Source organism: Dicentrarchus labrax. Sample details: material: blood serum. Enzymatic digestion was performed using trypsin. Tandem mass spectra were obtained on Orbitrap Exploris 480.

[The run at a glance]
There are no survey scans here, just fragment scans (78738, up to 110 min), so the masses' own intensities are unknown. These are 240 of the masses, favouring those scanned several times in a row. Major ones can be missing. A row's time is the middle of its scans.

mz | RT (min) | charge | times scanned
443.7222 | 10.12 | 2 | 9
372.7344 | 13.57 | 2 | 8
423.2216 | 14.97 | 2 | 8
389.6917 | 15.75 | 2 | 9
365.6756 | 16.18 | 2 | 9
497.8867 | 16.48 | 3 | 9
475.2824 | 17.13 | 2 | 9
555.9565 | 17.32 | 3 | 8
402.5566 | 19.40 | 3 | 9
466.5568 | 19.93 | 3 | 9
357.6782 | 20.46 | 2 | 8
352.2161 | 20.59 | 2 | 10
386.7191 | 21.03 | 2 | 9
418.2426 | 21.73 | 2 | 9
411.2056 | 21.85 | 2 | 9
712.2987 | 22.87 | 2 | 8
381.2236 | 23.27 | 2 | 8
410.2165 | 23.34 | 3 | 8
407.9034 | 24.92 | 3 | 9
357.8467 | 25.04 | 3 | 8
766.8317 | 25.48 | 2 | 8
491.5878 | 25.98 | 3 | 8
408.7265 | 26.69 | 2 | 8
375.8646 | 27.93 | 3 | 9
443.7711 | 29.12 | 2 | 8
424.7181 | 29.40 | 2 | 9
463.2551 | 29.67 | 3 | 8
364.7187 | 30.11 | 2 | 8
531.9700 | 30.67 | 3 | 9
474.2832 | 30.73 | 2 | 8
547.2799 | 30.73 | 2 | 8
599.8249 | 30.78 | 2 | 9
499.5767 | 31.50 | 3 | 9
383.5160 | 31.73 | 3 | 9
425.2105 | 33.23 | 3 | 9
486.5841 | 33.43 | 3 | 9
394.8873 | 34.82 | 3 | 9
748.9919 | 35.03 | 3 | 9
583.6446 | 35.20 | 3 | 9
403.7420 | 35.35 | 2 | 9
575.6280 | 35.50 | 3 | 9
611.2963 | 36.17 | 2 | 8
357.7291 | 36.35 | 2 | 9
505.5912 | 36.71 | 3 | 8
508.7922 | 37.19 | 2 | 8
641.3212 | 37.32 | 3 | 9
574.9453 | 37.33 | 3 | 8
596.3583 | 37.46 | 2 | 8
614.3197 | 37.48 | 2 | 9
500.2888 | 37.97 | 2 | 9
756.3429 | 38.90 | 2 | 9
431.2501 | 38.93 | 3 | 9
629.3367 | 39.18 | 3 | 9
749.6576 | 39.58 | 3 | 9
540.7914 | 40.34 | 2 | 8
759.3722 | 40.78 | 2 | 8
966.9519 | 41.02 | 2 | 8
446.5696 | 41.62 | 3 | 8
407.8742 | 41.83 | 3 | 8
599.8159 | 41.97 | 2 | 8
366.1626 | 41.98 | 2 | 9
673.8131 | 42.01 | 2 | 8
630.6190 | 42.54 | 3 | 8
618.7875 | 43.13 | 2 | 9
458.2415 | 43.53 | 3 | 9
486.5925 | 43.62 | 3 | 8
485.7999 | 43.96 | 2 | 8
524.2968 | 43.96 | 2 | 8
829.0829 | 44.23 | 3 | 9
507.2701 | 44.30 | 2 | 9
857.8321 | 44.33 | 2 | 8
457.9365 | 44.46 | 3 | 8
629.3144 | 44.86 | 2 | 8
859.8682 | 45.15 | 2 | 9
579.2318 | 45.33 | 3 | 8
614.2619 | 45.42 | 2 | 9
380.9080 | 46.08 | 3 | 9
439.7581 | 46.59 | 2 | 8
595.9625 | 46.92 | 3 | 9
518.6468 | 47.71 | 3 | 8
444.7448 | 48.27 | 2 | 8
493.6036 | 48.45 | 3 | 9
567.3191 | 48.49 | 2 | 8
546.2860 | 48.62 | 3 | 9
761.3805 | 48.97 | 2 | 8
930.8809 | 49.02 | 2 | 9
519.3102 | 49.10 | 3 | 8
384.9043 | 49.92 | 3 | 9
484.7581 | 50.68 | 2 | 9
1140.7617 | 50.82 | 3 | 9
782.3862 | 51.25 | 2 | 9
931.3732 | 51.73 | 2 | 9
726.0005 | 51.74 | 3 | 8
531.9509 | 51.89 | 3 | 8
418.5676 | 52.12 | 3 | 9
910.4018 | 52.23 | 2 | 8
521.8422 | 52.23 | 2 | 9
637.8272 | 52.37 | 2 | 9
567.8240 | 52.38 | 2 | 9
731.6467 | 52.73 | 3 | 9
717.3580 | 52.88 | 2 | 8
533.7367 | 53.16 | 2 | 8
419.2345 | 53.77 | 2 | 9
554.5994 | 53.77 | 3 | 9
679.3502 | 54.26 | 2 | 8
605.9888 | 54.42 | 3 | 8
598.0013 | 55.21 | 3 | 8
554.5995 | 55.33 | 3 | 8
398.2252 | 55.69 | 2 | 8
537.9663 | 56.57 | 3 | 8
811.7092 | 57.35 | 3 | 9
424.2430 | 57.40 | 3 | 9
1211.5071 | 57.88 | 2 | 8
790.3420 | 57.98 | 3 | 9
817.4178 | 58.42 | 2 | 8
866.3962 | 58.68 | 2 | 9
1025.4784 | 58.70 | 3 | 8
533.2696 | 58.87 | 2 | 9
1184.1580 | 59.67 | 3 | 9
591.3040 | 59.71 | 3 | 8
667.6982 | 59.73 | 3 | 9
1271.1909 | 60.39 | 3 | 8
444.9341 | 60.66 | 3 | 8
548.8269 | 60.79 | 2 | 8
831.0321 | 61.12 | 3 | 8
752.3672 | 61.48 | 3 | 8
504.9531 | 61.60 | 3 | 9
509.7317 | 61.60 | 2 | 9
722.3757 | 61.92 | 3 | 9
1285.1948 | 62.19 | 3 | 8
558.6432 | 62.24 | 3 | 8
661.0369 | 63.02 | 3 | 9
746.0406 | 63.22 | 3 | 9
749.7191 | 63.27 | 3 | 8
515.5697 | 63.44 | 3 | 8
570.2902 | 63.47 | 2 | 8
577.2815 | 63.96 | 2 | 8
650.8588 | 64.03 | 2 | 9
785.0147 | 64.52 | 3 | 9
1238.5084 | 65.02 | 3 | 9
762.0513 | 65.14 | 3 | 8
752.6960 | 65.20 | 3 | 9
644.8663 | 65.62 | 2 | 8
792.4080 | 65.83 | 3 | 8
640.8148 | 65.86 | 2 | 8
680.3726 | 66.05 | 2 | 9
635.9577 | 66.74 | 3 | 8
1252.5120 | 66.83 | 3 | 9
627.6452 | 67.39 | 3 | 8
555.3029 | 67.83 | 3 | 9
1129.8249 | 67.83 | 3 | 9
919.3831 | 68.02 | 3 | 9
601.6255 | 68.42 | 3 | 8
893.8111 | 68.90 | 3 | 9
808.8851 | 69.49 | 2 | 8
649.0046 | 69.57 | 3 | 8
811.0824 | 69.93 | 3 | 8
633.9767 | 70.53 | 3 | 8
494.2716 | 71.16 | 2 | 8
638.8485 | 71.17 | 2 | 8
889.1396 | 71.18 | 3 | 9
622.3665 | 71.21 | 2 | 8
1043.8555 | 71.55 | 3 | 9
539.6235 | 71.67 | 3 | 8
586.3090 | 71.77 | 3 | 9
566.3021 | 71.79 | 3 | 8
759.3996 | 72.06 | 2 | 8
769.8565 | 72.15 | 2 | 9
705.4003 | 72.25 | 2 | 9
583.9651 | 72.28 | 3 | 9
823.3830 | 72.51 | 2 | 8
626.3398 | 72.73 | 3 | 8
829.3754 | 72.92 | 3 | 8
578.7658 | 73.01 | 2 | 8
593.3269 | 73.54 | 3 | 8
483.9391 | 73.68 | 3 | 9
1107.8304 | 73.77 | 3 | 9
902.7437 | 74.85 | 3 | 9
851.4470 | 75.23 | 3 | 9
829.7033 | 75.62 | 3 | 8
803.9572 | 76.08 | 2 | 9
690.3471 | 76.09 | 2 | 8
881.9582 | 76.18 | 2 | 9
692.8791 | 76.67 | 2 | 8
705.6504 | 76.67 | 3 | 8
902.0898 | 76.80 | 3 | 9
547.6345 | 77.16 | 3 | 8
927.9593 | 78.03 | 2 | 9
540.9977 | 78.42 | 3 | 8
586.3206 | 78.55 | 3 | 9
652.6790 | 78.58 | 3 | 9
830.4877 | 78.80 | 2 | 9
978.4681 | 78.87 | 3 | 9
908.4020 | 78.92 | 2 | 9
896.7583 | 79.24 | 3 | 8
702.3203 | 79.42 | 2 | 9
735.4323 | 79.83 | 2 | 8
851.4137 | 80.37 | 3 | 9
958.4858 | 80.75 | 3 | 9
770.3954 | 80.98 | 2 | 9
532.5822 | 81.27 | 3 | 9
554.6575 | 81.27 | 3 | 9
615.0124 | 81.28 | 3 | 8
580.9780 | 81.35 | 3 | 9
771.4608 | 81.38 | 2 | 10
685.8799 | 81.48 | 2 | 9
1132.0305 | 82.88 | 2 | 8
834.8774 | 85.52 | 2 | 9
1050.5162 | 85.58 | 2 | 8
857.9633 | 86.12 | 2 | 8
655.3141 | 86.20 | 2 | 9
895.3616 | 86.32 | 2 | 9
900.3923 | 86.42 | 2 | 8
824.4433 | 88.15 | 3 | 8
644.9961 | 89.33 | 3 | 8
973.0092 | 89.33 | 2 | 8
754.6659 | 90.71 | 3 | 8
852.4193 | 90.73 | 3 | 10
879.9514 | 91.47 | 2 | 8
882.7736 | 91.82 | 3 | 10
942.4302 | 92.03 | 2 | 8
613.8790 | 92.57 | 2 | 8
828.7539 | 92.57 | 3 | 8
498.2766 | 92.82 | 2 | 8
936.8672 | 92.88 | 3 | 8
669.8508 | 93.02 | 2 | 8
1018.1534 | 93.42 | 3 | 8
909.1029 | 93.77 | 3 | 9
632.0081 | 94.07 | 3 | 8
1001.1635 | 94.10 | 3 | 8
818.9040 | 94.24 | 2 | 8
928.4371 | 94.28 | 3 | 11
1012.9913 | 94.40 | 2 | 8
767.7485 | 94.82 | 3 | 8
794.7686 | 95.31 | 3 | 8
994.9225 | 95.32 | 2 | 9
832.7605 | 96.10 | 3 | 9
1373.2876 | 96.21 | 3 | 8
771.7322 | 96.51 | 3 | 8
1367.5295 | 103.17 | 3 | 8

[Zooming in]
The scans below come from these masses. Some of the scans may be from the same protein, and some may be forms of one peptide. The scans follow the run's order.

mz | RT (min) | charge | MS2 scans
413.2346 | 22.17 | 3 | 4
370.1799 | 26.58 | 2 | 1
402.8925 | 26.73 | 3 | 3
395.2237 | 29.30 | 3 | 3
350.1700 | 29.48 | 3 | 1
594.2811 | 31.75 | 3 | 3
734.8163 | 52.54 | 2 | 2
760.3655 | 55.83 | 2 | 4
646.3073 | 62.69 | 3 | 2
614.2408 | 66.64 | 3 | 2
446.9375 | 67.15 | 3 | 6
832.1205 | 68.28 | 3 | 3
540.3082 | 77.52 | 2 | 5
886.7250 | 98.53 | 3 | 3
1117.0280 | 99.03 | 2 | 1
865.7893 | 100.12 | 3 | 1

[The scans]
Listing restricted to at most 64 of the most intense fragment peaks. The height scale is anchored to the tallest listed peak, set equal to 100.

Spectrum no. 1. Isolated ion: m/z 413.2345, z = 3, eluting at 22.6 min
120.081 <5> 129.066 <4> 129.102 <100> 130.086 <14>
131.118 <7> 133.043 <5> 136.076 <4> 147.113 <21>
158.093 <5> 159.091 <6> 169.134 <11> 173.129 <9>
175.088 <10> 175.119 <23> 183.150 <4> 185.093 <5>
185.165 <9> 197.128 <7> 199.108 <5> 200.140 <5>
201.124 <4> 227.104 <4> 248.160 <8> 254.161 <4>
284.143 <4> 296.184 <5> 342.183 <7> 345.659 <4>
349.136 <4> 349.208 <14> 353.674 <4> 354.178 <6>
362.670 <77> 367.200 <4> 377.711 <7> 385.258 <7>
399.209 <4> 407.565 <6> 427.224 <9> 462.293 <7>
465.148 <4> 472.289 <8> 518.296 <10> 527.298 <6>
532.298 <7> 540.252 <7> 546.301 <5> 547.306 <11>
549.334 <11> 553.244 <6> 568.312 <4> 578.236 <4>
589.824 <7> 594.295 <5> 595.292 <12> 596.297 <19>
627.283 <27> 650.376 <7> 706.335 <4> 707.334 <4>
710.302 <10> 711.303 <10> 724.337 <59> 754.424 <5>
Fragment ions: none
Peptide: no reliable match

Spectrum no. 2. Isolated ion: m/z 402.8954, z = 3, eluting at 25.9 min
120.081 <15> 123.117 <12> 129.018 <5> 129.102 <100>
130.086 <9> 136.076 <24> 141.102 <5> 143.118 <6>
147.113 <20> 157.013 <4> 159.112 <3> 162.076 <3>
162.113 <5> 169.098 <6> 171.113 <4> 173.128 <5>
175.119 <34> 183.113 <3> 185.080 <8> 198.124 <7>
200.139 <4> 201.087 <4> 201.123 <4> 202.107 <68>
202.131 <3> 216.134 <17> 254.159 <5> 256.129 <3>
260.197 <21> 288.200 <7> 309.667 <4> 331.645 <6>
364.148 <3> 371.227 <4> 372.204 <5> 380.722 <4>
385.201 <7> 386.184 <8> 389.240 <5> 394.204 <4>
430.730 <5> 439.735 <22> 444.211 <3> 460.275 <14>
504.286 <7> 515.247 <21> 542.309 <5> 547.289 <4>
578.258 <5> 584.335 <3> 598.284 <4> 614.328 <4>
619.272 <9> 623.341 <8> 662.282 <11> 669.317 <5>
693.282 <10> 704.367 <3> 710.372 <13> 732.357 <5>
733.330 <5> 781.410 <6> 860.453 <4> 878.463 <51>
Fragment ions:
y1-H2O	129.10
y1-NH3	130.09
imm. Y	136.08
y1	147.11
a2	173.13
b2-H2O	183.11
b2	201.12
int. PAS	256.13
y2	260.20
int. YAE	364.15
y3-H2O	371.23
y3	389.24
y8-H2O(2+)	430.73
y8(2+)	439.74
y4	460.28
b6	584.34
int. PASYAE	619.27
y5	623.34
y6	710.37
y7	781.41
y8-H2O	860.45
y8	878.46
Peptide: LSKPASYAEIK, probability 99%
Source protein: Glyceraldehyde-3-phosphate dehydrogenase (gapdhs, A0A8C4DI57)

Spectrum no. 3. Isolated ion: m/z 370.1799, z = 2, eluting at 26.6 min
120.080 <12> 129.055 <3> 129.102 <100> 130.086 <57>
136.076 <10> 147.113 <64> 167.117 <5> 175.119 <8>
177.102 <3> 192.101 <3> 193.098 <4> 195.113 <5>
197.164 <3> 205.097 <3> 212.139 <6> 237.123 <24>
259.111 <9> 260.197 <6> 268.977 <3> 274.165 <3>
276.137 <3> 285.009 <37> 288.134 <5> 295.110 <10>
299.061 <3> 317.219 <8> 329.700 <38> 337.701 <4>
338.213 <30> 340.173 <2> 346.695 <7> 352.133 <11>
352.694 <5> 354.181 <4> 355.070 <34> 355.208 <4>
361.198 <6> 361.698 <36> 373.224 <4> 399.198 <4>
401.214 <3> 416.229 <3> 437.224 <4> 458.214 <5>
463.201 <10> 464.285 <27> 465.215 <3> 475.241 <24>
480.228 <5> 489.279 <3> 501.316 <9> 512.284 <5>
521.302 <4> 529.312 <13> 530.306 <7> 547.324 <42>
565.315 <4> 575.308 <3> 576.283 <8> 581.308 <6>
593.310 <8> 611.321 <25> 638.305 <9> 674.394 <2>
Fragment ions: none
Peptide: unidentified

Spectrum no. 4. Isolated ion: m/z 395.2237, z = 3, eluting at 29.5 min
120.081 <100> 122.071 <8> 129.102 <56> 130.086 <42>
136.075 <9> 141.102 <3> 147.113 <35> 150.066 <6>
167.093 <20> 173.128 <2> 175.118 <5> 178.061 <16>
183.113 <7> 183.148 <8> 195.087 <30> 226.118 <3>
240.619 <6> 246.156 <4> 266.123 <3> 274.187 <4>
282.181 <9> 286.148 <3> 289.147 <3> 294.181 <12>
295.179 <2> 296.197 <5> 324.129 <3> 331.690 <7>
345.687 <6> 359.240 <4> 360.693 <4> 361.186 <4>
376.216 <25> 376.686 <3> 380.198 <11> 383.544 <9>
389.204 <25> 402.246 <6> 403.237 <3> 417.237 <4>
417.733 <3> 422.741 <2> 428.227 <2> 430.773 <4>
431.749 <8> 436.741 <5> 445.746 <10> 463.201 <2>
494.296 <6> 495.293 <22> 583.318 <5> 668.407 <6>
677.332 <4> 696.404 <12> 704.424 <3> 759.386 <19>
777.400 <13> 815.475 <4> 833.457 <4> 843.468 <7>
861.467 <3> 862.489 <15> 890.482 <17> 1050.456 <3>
Fragment ions: none
Peptide: unidentified

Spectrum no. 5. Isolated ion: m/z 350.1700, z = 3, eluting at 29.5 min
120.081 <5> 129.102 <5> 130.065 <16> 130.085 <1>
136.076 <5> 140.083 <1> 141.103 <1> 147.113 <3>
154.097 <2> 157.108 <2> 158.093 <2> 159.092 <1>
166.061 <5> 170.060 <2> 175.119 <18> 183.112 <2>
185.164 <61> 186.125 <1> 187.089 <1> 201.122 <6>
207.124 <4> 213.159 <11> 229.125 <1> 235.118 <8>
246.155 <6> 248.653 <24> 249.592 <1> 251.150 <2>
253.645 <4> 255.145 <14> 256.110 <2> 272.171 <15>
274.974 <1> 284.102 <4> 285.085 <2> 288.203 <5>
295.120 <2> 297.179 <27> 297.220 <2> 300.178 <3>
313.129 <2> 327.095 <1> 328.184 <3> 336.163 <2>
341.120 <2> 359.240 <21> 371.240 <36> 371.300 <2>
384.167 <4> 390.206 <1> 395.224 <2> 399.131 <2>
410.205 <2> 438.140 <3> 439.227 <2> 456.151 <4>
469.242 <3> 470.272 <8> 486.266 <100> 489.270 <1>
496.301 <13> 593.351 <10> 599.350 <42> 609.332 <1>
Fragment ions: none
Peptide: unknown

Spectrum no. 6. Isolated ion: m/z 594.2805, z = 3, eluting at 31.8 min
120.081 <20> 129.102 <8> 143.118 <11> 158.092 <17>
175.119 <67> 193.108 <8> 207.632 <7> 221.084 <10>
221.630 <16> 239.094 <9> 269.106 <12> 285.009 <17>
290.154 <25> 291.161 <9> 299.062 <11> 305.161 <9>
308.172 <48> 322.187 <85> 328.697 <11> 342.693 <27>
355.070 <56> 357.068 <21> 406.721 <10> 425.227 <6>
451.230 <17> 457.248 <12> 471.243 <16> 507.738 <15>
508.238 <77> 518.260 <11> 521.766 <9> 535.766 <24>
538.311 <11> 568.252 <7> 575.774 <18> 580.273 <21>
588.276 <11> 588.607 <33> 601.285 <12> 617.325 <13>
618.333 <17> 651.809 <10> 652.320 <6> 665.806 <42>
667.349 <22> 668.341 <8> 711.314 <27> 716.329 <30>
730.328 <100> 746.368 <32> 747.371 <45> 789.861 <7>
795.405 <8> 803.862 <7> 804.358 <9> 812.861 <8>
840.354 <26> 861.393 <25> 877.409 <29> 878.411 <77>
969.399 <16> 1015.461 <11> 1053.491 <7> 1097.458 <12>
Fragment ions:
imm. F	120.08
y1-NH3	158.09
y1	175.12
b3(2+)	221.63
y2-NH3	305.16
y2	322.19
b5(2+)	342.69
b6(2+)	406.72
b3-NH3	425.23
y3	451.23
b7(2+)	471.24
b8(2+)	535.77
b4-NH3	538.31
y4	580.27
prec-H2O(3+)	588.28
prec-NH3(3+)	588.61
b9(2+)	601.29
b10(2+)	665.81
b5-NH3	667.35
y5	711.31
b11(2+)	730.33
b6-NH3	795.41
b12(2+)	803.86
y12-NH3(2+)	804.36
y12(2+)	812.86
y6	840.35
y7	969.40
b8-NH3	1053.49
y8	1097.46
Peptide: RRELEQEEMEEFR, probability 99%
Source protein: Apolipoprotein M (A0A8P4K815)

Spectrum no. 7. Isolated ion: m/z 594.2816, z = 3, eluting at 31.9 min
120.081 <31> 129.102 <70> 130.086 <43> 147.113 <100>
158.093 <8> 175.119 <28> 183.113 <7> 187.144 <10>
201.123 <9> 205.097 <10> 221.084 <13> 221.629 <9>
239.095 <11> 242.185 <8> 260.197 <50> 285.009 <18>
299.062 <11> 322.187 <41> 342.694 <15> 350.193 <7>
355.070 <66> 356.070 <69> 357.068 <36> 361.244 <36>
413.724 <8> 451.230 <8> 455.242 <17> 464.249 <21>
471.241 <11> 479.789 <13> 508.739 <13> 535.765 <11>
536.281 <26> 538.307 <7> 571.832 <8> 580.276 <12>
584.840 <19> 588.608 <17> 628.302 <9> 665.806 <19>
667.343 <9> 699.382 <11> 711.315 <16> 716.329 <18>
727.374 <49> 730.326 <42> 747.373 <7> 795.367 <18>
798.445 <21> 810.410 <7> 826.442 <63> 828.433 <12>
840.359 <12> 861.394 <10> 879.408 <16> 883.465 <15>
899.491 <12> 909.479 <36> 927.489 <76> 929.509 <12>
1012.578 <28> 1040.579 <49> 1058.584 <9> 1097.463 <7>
Same precursor as scan 6 and at about the same time. Recurring here: that scan's b11(2+), y1, y2, y3, y4, y5, y6 and y8.
Fragment ions:
imm. F	120.08
y1-NH3	158.09
y1	175.12
b3(2+)	221.63
y2	322.19
b5(2+)	342.69
y3	451.23
b7(2+)	471.24
b8(2+)	535.77
b4-NH3	538.31
y4	580.28
prec-NH3(3+)	588.61
b10(2+)	665.81
y5	711.32
b11(2+)	730.33
y6	840.36
y8	1097.46
Peptide: RRELEQEEMEEFR, probability 99%
Source protein: Apolipoprotein M (A0A8P4K815)

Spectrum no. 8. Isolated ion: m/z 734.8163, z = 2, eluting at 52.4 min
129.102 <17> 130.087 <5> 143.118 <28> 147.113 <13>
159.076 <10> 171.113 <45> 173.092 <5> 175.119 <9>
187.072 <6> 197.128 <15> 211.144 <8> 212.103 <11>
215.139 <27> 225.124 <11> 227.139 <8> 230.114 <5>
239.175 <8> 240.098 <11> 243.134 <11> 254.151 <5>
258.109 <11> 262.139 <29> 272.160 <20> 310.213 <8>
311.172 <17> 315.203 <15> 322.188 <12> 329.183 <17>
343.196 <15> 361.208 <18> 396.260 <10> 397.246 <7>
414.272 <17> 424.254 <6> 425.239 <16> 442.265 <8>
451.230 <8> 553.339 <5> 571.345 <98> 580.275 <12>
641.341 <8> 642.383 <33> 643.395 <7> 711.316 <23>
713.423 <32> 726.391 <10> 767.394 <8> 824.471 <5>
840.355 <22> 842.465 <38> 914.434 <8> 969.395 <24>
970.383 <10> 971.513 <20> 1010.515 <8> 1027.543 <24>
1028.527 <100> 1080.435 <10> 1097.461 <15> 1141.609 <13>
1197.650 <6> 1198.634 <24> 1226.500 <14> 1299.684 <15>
Relative to scan 6, this peptide measures about 312.20 Da lighter. Shared peaks include scan 6's y1, y2, y3, y4, y5, y6, y7 and y8.
Fragment ions:
y1	175.12
a2	215.14
b2-H2O	225.12
b2	243.13
y2	322.19
y3	451.23
y4	580.28
y5	711.32
y6	840.36
y7	969.40
y8-NH3	1080.44
y8	1097.46
y9	1226.50
Peptide: ELEQEEMEEFR, probability 99%
Source protein: Apolipoprotein M (A0A8P4K815)
Likely also present: VATGLGQEAAPLVDK (2+), giving y1 147.11, b2 171.11, y2 262.14, b3 272.16, b4 329.18, y3 361.21, b5 442.27, y5 571.35, y6 642.38, y7 713.42, y8 842.47, y10 1027.54, y12 1197.65

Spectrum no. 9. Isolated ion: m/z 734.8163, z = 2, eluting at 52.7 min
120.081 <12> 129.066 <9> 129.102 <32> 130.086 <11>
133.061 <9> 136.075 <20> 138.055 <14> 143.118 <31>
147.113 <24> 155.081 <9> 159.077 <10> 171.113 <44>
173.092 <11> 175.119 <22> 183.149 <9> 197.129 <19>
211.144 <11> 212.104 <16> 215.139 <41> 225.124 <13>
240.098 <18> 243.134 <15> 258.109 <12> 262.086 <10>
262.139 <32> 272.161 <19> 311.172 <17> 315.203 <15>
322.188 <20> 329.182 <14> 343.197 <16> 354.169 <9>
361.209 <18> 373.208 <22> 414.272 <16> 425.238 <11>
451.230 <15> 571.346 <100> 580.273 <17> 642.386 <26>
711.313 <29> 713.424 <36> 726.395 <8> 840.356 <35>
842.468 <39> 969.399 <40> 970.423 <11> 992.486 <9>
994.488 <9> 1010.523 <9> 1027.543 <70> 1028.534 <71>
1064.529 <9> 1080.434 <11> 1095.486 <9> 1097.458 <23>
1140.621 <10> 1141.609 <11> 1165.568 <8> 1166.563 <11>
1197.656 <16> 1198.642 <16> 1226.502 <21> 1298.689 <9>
Same precursor as scan 8 and at about the same time. The peaks in common include that scan's y2, y3, y4, y5, y6, y7, y8 and y9.
Fragment ions:
imm. F	120.08
y1	175.12
a2	215.14
b2-H2O	225.12
b2	243.13
y2	322.19
b3-H2O	354.17
y3	451.23
y4	580.27
y5	711.31
y6	840.36
y7	969.40
y8-NH3	1080.43
y8	1097.46
y9	1226.50
Peptide: ELEQEEMEEFR, probability 99%
Source protein: Apolipoprotein M (A0A8P4K815)
Likely also present: VATGLGQEAAPLVDK (2+), giving y1 147.11, b2 171.11, y2 262.14, b3 272.16, b4 329.18, y3 361.21, y5 571.35, y6 642.39, y7 713.42, y10 1027.54, y11 1140.62, y12 1197.66, y13 1298.69

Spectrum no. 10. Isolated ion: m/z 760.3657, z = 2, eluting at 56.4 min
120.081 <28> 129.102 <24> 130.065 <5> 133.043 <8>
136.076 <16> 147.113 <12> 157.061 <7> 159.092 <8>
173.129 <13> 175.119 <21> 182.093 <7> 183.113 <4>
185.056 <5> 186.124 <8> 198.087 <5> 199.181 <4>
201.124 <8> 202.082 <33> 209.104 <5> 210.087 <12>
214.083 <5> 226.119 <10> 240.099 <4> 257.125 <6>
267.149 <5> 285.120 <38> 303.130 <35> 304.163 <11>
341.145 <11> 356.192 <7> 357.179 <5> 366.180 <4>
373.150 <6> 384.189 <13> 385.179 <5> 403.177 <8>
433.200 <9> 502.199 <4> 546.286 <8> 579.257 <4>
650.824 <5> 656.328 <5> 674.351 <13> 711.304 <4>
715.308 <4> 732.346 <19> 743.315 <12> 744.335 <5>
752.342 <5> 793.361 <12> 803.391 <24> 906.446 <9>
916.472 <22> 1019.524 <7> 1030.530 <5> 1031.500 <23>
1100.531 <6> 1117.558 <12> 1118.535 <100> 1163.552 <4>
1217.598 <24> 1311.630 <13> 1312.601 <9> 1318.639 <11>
Fragment ions: none
Peptide: no confident match

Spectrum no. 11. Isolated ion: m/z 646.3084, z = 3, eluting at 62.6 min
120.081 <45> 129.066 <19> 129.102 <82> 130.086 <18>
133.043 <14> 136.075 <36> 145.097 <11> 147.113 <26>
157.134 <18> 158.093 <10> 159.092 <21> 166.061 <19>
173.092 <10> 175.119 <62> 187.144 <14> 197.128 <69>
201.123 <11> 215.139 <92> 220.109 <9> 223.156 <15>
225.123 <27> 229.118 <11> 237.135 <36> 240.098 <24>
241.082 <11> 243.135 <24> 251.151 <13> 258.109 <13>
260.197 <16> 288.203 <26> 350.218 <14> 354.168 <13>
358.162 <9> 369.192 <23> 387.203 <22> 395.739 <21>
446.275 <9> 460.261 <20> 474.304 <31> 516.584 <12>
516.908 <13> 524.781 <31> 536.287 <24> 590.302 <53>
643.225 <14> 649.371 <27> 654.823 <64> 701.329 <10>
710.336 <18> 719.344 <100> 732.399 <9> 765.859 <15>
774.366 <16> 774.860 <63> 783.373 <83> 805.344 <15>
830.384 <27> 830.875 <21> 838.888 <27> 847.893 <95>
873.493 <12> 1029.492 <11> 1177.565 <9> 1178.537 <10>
Fragment ions:
imm. F	120.08
y1-NH3	158.09
y1	175.12
a2	215.14
b2-H2O	225.12
int. EQ-H2O	240.10
b2	243.14
int. EQ	258.11
y2	288.20
b3-H2O	354.17
y6(2+)	395.74
y7(2+)	460.26
y8(2+)	524.78
y9(2+)	590.30
y10(2+)	654.82
y11-H2O(2+)	710.34
y11(2+)	719.34
y12-H2O(2+)	774.37
y12-NH3(2+)	774.86
y12(2+)	783.37
y13-H2O(2+)	838.89
y13(2+)	847.89
Peptide: ELEQEEMEEFRAQLR, probability 99%
Source protein: Apolipoprotein M (A0A8P4K815)

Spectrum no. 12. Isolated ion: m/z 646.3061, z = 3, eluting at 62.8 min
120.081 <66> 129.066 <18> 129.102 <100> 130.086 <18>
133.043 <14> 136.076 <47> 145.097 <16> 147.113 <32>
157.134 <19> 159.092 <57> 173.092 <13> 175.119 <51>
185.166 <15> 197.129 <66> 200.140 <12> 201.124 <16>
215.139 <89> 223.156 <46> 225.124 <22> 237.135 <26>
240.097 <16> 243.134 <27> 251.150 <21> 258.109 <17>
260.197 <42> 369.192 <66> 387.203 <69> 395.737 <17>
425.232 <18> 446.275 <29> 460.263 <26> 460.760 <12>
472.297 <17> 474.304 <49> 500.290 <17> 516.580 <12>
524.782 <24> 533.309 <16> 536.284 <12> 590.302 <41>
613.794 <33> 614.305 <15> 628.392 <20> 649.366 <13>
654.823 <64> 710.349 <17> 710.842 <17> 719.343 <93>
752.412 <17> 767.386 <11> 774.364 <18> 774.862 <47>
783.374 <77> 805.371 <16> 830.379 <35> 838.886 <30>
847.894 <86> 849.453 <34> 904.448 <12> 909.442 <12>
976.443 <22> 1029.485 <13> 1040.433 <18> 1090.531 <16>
The same precursor as scan 11 and at about the same time. The peaks in common include scan 11's y6(2+), y7(2+), y8(2+), y9(2+), y10(2+), y11(2+), y12(2+) and y13(2+).
Fragment ions:
imm. F	120.08
y1	175.12
a2	215.14
b2-H2O	225.12
int. EQ-H2O	240.10
b2	243.13
int. EQ	258.11
y6(2+)	395.74
y7(2+)	460.26
y8(2+)	524.78
y9(2+)	590.30
y10(2+)	654.82
y11(2+)	719.34
y12-H2O(2+)	774.36
y12-NH3(2+)	774.86
y12(2+)	783.37
y13-H2O(2+)	838.89
y13(2+)	847.89
Peptide: ELEQEEMEEFRAQLR, probability 99%
Source protein: Apolipoprotein M (A0A8P4K815)

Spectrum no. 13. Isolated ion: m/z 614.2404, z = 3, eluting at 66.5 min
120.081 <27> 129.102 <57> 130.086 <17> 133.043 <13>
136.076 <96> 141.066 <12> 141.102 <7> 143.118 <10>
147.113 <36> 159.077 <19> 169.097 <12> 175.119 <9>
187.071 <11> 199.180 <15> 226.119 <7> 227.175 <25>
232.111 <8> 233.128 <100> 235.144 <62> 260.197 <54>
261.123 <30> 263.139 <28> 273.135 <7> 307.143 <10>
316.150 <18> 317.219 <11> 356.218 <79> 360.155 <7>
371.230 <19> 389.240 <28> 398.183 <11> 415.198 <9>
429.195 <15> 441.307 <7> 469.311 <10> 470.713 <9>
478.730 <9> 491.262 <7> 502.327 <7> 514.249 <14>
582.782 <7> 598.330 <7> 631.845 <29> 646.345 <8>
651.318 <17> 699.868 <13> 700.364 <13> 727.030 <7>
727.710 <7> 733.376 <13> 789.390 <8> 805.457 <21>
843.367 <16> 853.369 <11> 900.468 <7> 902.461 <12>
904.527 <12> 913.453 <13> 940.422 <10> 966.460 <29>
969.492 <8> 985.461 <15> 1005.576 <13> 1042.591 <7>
Fragment ions: none
Peptide: not identified

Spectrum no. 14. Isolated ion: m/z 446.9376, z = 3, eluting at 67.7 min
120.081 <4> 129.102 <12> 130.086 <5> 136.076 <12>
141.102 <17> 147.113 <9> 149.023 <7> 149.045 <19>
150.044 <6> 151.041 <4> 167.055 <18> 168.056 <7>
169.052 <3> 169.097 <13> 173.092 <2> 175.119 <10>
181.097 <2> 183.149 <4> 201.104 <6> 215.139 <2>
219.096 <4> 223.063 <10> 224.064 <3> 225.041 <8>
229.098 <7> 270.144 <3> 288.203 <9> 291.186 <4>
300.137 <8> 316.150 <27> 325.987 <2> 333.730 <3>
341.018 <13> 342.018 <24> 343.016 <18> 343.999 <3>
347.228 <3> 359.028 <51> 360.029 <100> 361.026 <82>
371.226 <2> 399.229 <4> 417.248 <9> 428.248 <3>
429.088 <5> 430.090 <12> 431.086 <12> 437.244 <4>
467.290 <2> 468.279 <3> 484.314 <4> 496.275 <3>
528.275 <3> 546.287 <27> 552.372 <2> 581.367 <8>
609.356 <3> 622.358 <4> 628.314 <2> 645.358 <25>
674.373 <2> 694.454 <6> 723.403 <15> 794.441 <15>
Fragment ions: none
Peptide: unassigned

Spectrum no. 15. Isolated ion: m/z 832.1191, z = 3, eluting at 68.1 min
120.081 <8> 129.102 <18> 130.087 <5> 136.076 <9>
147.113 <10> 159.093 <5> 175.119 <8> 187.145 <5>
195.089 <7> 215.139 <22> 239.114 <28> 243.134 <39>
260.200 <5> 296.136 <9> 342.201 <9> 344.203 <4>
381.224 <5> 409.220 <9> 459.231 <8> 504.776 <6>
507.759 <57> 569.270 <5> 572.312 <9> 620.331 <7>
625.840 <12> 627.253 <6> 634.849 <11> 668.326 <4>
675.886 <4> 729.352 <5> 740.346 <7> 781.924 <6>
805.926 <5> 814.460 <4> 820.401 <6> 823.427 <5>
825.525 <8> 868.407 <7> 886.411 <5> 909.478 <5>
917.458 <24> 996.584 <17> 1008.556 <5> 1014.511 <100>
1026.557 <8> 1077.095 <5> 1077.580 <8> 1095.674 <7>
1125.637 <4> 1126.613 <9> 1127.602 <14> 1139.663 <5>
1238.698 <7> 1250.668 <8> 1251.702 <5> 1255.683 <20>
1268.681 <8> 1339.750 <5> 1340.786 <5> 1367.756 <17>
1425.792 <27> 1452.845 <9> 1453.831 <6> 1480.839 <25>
Fragment ions:
imm. F	120.08
y1-H2O	129.10
y1-NH3	130.09
y1	147.11
a2	187.15
b2	215.14
int. ILD	342.20
b10-H2O(2+)	504.78
y8(2+)	507.76
b15(2+)	814.46
b10-H2O	1008.56
y8	1014.51
b10	1026.56
y9	1127.60
b13	1367.76
a14	1452.85
b14	1480.84
Peptide: ITGRVGAEEILDIIFKDFC(cam)IGK, probability 90%
Source protein: 5-taurinomethyluridine-[tRNA] synthase subunit GTPB3, mitochondrial (gtpbp3, A0A8C4GZX2)

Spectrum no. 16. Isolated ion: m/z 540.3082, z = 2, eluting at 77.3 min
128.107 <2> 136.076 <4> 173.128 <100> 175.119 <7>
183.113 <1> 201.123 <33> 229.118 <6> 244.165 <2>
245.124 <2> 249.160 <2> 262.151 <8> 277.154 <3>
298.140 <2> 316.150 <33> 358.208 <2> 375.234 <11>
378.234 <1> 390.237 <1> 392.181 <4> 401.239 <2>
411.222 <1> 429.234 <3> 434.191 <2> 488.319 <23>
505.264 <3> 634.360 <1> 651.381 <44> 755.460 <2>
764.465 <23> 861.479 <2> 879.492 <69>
Fragment ions:
imm. Y	136.08
a2	173.13
y1	175.12
b2-H2O	183.11
b2	201.12
int. LD	229.12
y2-NH3	245.12
int. LY-CO	249.16
y2	262.15
int. LY	277.15
b3-H2O	298.14
b3	316.15
y3-NH3	358.21
y3	375.23
int. LYL	390.24
int. DLY	392.18
a4	401.24
b4-H2O	411.22
b4	429.23
y4	488.32
int. LDLY	505.26
y5-NH3	634.36
y5	651.38
y6	764.47
y7-H2O	861.48
y7	879.49
Peptide: SLDLYLLSR, probability 99%
Source protein: Apolipoprotein M (A0A8P4K815)

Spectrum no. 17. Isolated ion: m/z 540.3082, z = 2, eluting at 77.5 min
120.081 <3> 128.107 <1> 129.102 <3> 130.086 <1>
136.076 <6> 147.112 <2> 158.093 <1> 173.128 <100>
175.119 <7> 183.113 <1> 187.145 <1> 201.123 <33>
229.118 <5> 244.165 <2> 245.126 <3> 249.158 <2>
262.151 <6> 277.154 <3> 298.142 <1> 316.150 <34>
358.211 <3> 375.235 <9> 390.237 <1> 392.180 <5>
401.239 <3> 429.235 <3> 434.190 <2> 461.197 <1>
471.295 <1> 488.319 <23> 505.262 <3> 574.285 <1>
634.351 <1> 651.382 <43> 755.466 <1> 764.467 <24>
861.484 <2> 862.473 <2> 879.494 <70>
Same precursor as scan 16 and at about the same time. Shared peaks include scan 16's b4, y1, y2, y3, y4, y5, y6 and y7.
Fragment ions:
imm. Y	136.08
y1-NH3	158.09
a2	173.13
y1	175.12
b2-H2O	183.11
b2	201.12
int. LD	229.12
y2-NH3	245.13
int. LY-CO	249.16
y2	262.15
int. LY	277.15
b3-H2O	298.14
b3	316.15
y3-NH3	358.21
y3	375.24
int. LYL	390.24
int. DLY	392.18
a4	401.24
b4	429.24
y4-NH3	471.30
y4	488.32
int. LDLY	505.26
b5-H2O	574.29
y5-NH3	634.35
y5	651.38
y6	764.47
y7-H2O	861.48
y7-NH3	862.47
y7	879.49
Peptide: SLDLYLLSR, probability 99%
Source protein: Apolipoprotein M (A0A8P4K815)

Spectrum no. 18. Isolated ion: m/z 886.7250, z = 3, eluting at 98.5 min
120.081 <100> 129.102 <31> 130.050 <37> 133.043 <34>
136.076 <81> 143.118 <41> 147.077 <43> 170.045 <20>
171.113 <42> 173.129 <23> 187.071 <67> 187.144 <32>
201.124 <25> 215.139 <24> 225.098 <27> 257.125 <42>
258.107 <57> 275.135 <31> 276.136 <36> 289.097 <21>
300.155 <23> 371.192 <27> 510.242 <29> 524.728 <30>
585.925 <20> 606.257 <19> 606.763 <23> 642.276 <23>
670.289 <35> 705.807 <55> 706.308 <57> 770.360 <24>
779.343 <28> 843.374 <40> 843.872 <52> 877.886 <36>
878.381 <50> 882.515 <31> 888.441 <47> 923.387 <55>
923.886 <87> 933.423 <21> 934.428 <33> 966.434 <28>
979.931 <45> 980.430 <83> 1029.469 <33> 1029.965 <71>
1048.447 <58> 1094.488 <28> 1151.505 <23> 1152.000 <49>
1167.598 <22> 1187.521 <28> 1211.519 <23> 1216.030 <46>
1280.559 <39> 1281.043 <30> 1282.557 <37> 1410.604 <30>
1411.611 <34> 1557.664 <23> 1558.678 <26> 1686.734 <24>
Fragment ions: none
Peptide: none found

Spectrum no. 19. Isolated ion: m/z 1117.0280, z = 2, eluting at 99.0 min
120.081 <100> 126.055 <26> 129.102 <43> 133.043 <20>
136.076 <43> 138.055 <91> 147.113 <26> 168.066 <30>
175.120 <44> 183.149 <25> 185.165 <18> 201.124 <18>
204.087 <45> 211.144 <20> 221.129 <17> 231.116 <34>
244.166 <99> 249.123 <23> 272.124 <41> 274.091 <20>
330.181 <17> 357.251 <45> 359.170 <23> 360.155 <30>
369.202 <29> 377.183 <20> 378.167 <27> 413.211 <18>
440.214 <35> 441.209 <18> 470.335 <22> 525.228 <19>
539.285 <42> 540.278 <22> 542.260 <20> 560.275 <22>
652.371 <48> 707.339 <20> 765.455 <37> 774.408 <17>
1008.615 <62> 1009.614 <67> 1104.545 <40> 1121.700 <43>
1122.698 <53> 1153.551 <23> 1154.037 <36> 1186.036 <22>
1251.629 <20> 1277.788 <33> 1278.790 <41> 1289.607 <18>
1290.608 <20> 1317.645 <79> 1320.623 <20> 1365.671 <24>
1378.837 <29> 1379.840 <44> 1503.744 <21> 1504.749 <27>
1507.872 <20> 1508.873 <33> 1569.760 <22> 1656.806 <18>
Fragment ions:
imm. F	120.08
imm. C(cam)	133.04
y1	175.12
y5	774.41
y10	1251.63
y11	1365.67
y13	1569.76
y14	1656.81
Peptide: LTC(cam)TTSGFNFGSSVWNWIR, probability 90%
Source protein: Ig-like domain-containing protein (A0A8P4KN45)
Likely also present: FTQFSLETGVLPDNIVILPK (2+), giving y1 147.11, y2 244.17, b2 249.12, y3 357.25, b3 377.18, y4 470.34, y9 1008.62, y10 1121.70, y12 1277.79, y13 1378.84, y14 1507.87

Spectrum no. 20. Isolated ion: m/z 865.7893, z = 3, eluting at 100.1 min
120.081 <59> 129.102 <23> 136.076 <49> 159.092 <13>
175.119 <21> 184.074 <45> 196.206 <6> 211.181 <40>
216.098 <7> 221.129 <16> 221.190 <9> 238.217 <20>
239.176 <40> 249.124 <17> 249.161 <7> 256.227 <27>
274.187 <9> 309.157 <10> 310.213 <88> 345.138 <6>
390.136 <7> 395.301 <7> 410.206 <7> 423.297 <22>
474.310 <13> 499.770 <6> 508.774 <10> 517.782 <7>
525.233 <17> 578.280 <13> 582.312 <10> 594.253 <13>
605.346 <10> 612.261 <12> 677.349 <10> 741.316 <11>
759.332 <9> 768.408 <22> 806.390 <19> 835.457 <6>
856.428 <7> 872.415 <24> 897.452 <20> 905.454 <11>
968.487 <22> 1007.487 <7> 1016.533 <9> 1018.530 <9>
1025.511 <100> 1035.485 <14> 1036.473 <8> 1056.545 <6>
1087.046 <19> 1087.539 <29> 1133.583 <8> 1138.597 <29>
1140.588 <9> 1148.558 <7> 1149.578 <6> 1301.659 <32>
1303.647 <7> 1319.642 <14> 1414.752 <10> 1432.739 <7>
Fragment ions: none
Peptide: not identified

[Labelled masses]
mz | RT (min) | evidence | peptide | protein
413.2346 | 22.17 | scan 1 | unassigned | -
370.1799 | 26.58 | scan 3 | unassigned | -
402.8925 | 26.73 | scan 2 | LSKPASYAEIK | gapdhs
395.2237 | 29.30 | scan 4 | unassigned | -
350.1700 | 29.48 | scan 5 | unassigned | -
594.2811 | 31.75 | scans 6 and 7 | RRELEQEEMEEFR | Apolipoprotein M (A0A8P4K815)
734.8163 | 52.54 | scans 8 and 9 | ELEQEEMEEFR | Apolipoprotein M (A0A8P4K815)
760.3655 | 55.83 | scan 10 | unassigned | -
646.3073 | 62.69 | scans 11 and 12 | ELEQEEMEEFRAQLR | Apolipoprotein M (A0A8P4K815)
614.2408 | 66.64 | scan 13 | unassigned | -
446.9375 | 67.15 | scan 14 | unassigned | -
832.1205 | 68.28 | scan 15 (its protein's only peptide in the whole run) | ITGRVGAEEILDIIFKDFC(cam)IGK | gtpbp3 (rests on one peptide)
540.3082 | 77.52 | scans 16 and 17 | SLDLYLLSR | Apolipoprotein M (A0A8P4K815)
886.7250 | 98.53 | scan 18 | unassigned | -
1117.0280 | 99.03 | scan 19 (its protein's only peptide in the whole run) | LTC(cam)TTSGFNFGSSVWNWIR | Ig-like domain-containing protein (A0A8P4KN45) (rests on one peptide)
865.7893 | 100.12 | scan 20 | unassigned | -

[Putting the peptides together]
- Scans 6, 7, 8, 9, 11, 12, 16 and 17: 4 peptides of Apolipoprotein M (A0A8P4K815). These scans cover residues 124-149 of its 179 residues.